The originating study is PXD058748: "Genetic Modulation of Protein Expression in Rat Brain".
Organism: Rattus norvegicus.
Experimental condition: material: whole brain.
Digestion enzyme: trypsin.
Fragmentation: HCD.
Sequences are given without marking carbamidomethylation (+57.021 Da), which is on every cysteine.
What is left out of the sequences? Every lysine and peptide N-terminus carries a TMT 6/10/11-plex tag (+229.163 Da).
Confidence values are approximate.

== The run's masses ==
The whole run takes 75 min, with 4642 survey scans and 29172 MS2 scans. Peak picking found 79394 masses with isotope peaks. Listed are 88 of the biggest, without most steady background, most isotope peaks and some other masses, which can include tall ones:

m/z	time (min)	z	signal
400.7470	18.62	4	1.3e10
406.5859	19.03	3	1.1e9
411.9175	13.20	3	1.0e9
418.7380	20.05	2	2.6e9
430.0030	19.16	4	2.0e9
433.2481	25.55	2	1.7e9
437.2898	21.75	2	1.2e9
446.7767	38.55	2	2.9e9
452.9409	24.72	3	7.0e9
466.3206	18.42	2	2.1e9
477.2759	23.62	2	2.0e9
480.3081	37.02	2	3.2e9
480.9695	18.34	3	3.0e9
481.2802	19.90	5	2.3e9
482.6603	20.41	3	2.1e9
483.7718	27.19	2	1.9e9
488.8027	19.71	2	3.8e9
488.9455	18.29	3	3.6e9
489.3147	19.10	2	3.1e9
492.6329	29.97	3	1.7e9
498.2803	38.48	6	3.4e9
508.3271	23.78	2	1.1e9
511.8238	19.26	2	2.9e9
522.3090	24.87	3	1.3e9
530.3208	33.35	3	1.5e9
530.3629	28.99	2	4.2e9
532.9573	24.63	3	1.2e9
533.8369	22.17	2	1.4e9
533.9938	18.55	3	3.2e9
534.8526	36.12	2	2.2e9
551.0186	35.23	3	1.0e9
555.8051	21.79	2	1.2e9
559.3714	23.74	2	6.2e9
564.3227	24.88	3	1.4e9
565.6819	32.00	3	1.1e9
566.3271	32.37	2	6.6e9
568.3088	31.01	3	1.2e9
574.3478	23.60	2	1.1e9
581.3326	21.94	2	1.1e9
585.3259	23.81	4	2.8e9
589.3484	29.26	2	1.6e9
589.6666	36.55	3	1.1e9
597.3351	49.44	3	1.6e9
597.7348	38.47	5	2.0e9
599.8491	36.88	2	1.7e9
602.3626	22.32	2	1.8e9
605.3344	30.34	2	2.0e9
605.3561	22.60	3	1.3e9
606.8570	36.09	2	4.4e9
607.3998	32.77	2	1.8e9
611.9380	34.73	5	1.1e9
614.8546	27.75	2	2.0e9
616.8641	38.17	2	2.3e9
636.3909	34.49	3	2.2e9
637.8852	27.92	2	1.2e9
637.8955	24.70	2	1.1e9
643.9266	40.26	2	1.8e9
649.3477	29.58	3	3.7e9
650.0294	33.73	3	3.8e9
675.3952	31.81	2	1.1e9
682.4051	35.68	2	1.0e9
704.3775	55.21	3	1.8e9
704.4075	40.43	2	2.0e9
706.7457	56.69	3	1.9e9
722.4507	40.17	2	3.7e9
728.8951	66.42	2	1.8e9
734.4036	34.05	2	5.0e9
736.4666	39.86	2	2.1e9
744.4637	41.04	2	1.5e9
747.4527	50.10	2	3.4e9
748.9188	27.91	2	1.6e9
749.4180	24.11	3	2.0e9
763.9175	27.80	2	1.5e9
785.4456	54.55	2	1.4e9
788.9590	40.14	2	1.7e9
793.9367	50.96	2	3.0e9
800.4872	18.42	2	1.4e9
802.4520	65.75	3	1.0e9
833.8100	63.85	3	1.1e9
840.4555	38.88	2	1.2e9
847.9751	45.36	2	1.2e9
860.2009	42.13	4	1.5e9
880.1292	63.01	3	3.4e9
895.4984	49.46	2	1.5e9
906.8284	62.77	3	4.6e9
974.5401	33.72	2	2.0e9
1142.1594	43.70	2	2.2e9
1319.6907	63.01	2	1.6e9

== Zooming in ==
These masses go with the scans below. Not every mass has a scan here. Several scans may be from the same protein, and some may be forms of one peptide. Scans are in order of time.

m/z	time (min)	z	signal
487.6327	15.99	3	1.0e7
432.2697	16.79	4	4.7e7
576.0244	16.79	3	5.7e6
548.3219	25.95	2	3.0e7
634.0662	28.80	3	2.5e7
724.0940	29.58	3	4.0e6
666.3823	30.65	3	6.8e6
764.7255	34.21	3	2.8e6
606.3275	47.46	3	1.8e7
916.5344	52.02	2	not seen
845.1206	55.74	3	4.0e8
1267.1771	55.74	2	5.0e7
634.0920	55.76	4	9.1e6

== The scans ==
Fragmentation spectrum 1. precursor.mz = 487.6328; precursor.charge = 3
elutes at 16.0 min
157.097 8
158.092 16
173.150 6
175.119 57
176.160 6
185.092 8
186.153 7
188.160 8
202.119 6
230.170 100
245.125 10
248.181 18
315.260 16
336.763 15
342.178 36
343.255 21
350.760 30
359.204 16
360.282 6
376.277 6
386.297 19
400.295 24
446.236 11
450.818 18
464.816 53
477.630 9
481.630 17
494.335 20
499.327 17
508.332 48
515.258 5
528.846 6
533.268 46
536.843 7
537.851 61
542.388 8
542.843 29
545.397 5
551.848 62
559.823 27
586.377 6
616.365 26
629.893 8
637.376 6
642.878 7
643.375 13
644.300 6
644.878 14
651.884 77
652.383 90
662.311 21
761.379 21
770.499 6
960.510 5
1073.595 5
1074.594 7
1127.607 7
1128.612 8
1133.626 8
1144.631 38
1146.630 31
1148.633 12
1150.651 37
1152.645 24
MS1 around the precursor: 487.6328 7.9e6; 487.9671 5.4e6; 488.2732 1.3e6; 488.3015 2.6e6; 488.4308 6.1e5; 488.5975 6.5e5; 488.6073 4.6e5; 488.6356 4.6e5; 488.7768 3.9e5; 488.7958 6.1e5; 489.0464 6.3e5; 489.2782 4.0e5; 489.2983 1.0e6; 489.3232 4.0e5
Labelled peaks: y1 175.119, y3 359.204, y4 446.236, y5 533.268, y6 662.311, y7 761.379, y8 2+ 559.823, b1 343.255, b2 2+ 350.760, b3 2+ 400.295, b4 2+ 464.816, b5 2+ 508.332, b6 2+ 551.848, y1-NH3 158.092, y2-NH3 245.125, y3-NH3 342.178, y5-H2O 515.258, y6-H2O 644.300, b5-H2O 2+ 499.327, b6-H2O 2+ 542.843, a1 315.260, parent-H2O 3+ 481.630, int(SP-CO) 157.097, int(SP) 185.092, int(KVE) 586.377, intact tag 230.170
Best candidate: LKVESSPSR 0.99
Protein: Receptor-type tyrosine-protein phosphatase-like N (Ptprn, Q63259)

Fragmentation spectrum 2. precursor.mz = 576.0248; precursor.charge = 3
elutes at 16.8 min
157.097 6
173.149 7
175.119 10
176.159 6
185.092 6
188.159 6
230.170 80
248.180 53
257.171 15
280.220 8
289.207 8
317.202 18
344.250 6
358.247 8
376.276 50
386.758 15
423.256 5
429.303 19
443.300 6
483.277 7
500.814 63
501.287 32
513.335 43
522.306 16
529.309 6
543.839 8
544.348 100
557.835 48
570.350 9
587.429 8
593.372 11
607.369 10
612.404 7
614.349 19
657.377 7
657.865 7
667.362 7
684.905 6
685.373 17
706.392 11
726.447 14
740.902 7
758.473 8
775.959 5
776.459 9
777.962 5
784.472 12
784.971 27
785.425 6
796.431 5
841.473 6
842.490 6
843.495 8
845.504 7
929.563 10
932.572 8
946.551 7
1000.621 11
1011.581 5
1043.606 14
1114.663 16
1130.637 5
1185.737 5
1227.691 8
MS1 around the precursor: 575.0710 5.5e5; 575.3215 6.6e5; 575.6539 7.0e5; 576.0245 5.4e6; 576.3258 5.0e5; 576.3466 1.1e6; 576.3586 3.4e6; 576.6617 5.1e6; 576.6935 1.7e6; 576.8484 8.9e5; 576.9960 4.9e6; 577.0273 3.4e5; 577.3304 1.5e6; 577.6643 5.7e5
Labelled peaks: y1 376.276, y2 513.335, y2 2+ 257.171, y3 612.404, y4 726.447, y5 841.473, y7 1011.581, b1 587.429, b2 2+ 358.247, b3 2+ 386.758, b4 2+ 443.300, b5 1000.621, b5 2+ 500.814, b6 1114.663, b6 2+ 557.835, b7 2+ 607.369, parent-NH3 3+ 570.350, intact tag 230.170
Best candidate: KQGLDNVHK 0.99
Protein: Kinesin light chain 1 (Klc1, P37285)

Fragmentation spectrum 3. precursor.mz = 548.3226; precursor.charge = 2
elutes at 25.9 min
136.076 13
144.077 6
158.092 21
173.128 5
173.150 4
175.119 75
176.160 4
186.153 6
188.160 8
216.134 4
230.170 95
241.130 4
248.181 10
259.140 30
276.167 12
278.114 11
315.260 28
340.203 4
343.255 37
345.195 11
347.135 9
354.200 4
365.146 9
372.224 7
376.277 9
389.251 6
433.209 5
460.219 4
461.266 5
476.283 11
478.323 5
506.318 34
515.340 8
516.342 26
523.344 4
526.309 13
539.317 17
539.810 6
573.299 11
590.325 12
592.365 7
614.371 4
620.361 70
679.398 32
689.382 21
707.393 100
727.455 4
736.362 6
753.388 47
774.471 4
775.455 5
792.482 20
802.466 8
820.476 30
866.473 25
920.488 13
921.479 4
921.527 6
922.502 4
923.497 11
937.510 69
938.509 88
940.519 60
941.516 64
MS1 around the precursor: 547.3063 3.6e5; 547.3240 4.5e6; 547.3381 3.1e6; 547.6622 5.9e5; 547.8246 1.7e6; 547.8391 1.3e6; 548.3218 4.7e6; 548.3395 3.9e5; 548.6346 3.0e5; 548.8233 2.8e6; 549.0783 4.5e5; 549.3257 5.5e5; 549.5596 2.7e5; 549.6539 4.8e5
Labelled peaks: y1 175.119, y2 276.167, y3 389.251, y4 476.283, y5 590.325, y6 753.388, b1 343.255, b2 506.318, b3 620.361, b4 707.393, b5 820.476, b6 921.527, y1-NH3 158.092, y2-NH3 259.140, y3-NH3 372.224, y5-NH3 573.299, y6-NH3 736.362, b4-H2O 689.382, b5-H2O 802.466, a1 315.260, a2 478.323, a3 592.365, a4 679.398, a5 792.482, parent-H2O 2+ 539.317, parent-NH3 2+ 539.810, int(YN) 278.114, int(YNS-H2O) 347.135, int(YNS) 365.146, imm(Y) 136.076, intact tag 230.170
Best candidate: LYNSLTR 0.99
Protein: Cysteine--tRNA ligase, cytoplasmic (Cars1, A6HYC6)

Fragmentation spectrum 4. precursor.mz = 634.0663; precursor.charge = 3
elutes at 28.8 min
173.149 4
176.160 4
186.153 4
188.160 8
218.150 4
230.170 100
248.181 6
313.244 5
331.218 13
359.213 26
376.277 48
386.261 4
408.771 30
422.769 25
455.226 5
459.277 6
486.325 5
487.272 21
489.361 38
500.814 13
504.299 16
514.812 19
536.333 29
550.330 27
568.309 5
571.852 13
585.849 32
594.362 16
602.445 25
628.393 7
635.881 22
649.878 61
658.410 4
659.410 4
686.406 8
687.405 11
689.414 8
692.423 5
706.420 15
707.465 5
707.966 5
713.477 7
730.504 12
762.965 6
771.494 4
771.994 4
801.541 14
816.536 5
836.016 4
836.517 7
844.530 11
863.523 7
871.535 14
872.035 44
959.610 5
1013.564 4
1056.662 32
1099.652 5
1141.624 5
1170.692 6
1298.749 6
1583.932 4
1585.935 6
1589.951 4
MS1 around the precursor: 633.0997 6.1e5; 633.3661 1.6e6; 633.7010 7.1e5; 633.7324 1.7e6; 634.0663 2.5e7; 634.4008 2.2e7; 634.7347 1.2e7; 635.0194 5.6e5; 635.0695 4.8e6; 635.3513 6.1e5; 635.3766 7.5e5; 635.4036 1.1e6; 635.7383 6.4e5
Labelled peaks: y1 376.277, y2 489.361, y3 602.445, y4 730.504, y5 801.541, y7 959.610, y8 1056.662, y9 2+ 707.465, y10 2+ 771.494, b1 359.213, b2 487.272, b3 844.530, b3 2+ 422.769, b5 2+ 514.812, b6 1099.652, b6 2+ 550.330, b7 1170.692, b7 2+ 585.849, b8 1298.749, b8 2+ 649.878, b9 2+ 706.420, b10 2+ 762.965, y4-NH3 713.477, a1 331.218, a2 459.277, a3 816.536, parent-NH3 3+ 628.393, int(PSAAQ) 455.226, int(QK) 486.325, int(PSAAQL) 568.309, intact tag 230.170, y9 2+ 13C 707.966, y10 2+ 13C 771.994
Best candidate: EQKPSAAQLLK 0.99
Protein: Cysteine--tRNA ligase, cytoplasmic (Cars1, A6HYC6)

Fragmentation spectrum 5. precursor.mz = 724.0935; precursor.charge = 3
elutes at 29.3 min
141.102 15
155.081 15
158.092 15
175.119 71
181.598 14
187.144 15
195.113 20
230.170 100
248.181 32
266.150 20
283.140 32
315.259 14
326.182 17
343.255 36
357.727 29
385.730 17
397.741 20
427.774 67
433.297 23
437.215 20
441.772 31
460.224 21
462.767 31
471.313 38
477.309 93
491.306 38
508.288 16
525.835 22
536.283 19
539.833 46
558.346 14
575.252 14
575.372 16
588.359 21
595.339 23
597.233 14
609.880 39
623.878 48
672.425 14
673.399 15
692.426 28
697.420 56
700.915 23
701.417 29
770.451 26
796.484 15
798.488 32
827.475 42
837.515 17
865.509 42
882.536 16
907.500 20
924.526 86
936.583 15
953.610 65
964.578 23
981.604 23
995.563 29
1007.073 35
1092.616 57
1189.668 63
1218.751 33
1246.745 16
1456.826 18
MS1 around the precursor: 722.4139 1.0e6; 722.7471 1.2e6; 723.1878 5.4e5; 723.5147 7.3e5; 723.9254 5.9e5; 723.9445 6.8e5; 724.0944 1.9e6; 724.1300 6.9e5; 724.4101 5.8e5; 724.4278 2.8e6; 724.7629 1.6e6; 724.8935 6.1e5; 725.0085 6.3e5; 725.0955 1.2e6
Labelled peaks: y1 175.119, y6 673.399, y7 770.451, y7 2+ 385.730, y8 827.475, y9 924.526, y9 2+ 462.767, y10 995.563, y11 1092.616, y12 1189.668, y12 2+ 595.339, y15 1456.826, b1 343.255, b2 471.313, b3 558.346, b4 2+ 357.727, b6 882.536, b6 2+ 441.772, b7 981.604, b7 2+ 491.306, b8 2+ 539.833, b9 2+ 588.359, b10 1246.745, b10 2+ 623.878, b12 2+ 700.915, y1-NH3 158.092, y9-NH3 907.500, b4-NH3 697.420, b5-NH3 2+ 397.741, b6-NH3 865.509, b7-NH3 964.578, a1 315.259, a7 953.610, a10 1218.751, int(PG) 155.081, int(PP) 195.113, int(PPA) 266.150, int(PGQ) 283.140, int(PGPGQ) 437.215, int(PGPGQV) 536.283, intact tag 230.170, b12 2+ 13C 701.417
Best candidate: LQSRPAVPPAPGPGQVTLR 0.99
Protein: Synaptic vesicle membrane protein VAT-1 homolog (Vat1, Q3MIE4)

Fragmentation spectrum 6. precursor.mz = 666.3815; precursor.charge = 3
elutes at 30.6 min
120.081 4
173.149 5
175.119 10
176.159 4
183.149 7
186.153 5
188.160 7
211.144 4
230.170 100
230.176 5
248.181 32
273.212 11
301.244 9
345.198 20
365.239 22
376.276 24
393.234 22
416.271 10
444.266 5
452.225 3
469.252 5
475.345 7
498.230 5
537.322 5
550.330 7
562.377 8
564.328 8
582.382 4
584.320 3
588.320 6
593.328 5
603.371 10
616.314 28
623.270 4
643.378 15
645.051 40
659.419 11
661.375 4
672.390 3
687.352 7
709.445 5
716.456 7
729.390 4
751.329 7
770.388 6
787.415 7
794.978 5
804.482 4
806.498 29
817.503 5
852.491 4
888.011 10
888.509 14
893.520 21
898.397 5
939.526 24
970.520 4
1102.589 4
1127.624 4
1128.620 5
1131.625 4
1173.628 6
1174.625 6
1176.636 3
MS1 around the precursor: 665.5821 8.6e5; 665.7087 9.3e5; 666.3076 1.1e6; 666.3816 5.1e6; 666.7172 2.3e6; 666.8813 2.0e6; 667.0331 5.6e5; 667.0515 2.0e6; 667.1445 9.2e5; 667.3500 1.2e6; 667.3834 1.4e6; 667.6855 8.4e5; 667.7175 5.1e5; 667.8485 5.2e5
Labelled peaks: y1 376.276, y2 475.345, y3 562.377, y4 709.445, y5 806.498, y6 2+ 582.382, b1 345.198, b2 444.266, b4 616.314, b5 687.352, b6-CH4SO 770.388, b7-H2O 1173.628, b7-NH3 1174.625, a2 416.271, a4 588.320, parent-CH4SO 3+ 645.051, imm(F) 120.081, intact tag 230.170
Best candidate: DVGDAM(ox)KPFSVK 0.99
Protein: Cysteine--tRNA ligase, cytoplasmic (Cars1, A6HYC6)

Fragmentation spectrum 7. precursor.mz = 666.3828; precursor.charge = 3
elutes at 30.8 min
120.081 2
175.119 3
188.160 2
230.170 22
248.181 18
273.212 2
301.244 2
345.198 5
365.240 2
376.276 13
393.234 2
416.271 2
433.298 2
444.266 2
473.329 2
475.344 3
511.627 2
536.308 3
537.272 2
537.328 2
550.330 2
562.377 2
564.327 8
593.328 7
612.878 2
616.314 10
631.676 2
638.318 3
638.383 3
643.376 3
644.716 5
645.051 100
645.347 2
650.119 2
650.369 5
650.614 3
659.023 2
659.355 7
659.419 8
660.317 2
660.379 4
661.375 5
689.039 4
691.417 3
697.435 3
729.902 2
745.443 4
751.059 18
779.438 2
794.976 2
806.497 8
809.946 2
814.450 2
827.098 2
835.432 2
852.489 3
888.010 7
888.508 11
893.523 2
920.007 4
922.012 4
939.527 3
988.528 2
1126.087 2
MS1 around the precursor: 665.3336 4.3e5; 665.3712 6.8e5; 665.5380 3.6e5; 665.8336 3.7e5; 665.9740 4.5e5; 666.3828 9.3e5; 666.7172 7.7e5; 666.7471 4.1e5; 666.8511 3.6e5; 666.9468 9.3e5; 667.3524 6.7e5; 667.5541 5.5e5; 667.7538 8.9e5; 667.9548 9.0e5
Same precursor as scan 6 and at about the same time. Recurring here: that scan's b1, b2, b4, y1, y2, y3 and y5.
Labelled peaks: y1 376.276, y2 475.344, y3 562.377, y5 806.497, y8 2+ 691.417, b1 345.198, b2 444.266, b4 616.314, y8-CH4SO 2+ 659.419, a2 416.271, parent-CH4SO 3+ 645.051, parent-H2O 3+ 660.379, imm(F) 120.081, intact tag 230.170
Best candidate: DVGDAM(ox)KPFSVK 0.90
Protein: Cysteine--tRNA ligase, cytoplasmic (Cars1, A6HYC6)

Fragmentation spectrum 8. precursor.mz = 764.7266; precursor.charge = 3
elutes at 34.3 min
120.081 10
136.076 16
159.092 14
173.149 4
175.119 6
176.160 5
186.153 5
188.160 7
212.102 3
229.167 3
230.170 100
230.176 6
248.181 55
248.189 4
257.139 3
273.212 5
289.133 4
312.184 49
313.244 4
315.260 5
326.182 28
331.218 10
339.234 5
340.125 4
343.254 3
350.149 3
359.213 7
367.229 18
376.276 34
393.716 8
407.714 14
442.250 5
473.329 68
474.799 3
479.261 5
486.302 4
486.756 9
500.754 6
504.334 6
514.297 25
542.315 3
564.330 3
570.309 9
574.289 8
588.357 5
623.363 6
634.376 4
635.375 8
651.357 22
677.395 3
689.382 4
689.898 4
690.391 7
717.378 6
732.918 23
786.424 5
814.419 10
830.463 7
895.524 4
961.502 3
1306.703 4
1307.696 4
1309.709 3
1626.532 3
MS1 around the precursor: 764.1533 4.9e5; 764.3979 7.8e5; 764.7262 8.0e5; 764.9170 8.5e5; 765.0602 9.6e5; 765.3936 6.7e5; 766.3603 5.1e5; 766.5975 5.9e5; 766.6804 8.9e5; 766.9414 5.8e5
Labelled peaks: y1 376.276, y2 473.329, y3 588.357, y5 830.463, b1 367.229, b2 514.297, b3 651.357, b3 2+ 326.182, b4 814.419, b4 2+ 407.714, b5 2+ 500.754, b6 2+ 574.289, a1 339.234, a2 486.302, a3 623.363, a4 786.424, int(YW) 350.149, imm(F) 120.081, imm(Y) 136.076, imm(W) 159.092, intact tag 230.170
Best candidate: HFHYWFVESQNDPK 0.99
Protein: Carboxypeptidase (Ctsa, A6JXC2)

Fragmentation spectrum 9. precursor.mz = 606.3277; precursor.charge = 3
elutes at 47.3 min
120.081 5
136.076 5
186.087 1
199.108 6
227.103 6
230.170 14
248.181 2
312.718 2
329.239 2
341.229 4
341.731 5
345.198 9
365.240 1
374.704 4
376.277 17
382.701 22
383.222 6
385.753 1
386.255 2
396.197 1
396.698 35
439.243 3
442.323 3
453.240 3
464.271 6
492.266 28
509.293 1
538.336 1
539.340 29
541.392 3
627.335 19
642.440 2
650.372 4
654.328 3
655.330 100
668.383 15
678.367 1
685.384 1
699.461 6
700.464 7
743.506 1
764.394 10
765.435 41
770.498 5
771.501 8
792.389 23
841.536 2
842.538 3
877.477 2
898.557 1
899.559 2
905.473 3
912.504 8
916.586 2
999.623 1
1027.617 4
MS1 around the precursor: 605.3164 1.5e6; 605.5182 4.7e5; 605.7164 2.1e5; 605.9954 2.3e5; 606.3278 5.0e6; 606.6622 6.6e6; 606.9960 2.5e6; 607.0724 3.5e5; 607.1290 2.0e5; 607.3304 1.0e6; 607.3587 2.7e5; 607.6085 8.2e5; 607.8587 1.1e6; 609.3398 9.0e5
Labelled peaks: y1 376.277, y2 539.340, y3 668.383, y4 765.435, y4 2+ 383.222, y5 912.504, b1 345.198, b2 492.266, b3 655.330, b4 792.389, b4 2+ 396.698, b5 905.473, b5 2+ 453.240, y3-H2O 650.372, a2 464.271, a3 627.335, a4 764.394, a5 877.477, int(PE-CO) 199.108, int(PE) 227.103, imm(F) 120.081, imm(Y) 136.076, intact tag 230.170
Best candidate: DFYHLFPEYK 0.99
Protein: Carboxypeptidase (Ctsa, A6JXC2)

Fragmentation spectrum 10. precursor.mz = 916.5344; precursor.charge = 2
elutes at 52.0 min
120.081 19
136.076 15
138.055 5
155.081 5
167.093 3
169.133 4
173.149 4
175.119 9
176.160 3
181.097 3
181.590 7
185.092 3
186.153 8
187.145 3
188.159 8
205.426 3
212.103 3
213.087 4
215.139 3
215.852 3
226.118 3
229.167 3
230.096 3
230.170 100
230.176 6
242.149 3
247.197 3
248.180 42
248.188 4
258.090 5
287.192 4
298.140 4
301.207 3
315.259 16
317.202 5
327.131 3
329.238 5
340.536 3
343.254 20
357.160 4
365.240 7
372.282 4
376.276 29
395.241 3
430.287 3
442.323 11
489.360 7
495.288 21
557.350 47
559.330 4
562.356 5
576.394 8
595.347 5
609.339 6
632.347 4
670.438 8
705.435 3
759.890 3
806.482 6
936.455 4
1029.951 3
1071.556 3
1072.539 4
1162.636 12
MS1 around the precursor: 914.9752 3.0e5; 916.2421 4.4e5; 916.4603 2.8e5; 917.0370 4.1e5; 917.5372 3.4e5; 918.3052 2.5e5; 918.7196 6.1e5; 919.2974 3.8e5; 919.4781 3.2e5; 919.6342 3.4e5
Labelled peaks: y1 376.276, y2 489.360, y3 576.394, y4 705.435, y5 806.482, y8 1162.636, b1 343.254, b2 442.323, b3 557.350, b4 670.438, a1 315.259, int(PCV) 357.160, intact tag 230.170
Best candidate: LVDLPCVTESLK 0.99
Protein: Transcription initiation factor TFIID subunit 7 (Taf7, A0A8I6ABH9)

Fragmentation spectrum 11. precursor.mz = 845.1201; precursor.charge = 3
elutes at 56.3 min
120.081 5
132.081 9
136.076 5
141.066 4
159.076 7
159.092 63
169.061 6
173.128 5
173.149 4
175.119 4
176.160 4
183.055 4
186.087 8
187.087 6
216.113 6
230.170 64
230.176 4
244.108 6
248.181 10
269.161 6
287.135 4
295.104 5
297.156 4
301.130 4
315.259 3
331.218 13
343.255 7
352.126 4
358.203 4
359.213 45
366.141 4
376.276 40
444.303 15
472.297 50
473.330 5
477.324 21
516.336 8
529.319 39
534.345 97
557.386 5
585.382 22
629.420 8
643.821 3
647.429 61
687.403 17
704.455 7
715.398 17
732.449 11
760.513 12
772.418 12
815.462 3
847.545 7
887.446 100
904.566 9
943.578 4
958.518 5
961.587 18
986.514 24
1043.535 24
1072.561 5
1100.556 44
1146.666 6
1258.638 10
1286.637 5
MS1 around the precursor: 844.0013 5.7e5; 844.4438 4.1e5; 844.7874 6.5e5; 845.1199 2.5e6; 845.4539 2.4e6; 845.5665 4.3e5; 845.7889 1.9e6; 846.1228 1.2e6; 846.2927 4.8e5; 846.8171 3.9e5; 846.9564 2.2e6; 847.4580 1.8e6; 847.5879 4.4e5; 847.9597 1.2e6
Labelled peaks: y1 376.276, y2 477.324, y3 534.345, y4 647.429, y5 760.513, y6 847.545, y7 904.566, y8 961.587, y10 1146.666, b1 359.213, b2 472.297, b3 529.319, b4 715.398, b5 772.418, b6 887.446, b7 986.514, b8 1043.535, b9 1100.556, b10 1286.637, y3-H2O 516.336, y4-H2O 629.420, y8-H2O 943.578, a1 331.218, a2 444.303, a4 687.403, a7 958.518, a9 1072.561, a10 1258.638, int(TG-H2O) 141.066, int(TG) 159.076, int(GQ) 186.087, int(GW-CO) 216.113, int(GW) 244.108, int(TGQ) 287.135, int(GWG) 301.130, imm(W) 159.092, intact tag 230.170
Best candidate: EIGWGDVGGWTGQGGSILGTK 0.99
Protein: ATP-dependent 6-phosphofructokinase, platelet type (Pfkp, P47860)

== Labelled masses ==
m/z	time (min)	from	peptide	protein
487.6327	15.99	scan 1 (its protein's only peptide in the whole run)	LKVESSPSR	Ptprn (rests on one peptide)
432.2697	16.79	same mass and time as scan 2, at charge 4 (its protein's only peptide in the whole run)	KQGLDNVHK	Klc1 (rests on one peptide)
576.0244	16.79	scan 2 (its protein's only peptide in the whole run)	KQGLDNVHK	Klc1 (rests on one peptide)
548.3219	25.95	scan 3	LYNSLTR	Cars1
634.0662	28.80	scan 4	EQKPSAAQLLK	Cars1
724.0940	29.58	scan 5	LQSRPAVPPAPGPGQVTLR	Vat1
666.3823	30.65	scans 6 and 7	DVGDAM(ox)KPFSVK	Cars1
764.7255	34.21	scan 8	HFHYWFVESQNDPK	Ctsa
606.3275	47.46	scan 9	DFYHLFPEYK	Ctsa
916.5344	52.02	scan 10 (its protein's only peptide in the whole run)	LVDLPCVTESLK	Taf7 (rests on one peptide)
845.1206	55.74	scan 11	EIGWGDVGGWTGQGGSILGTK	Pfkp
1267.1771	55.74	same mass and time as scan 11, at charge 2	EIGWGDVGGWTGQGGSILGTK	Pfkp
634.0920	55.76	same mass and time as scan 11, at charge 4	EIGWGDVGGWTGQGGSILGTK	Pfkp

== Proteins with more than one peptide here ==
- Scans 3, 4, 6 and 7: 3 peptides of Cysteine--tRNA ligase, cytoplasmic (Cars1, A6HYC6). These scans cover residues 114-120 and 200-222 of its 831 residues.
- Scans 8 and 9: 2 peptides of Carboxypeptidase (Ctsa, A6JXC2). These scans cover residues 74-87 and 172-181 of its 493 residues.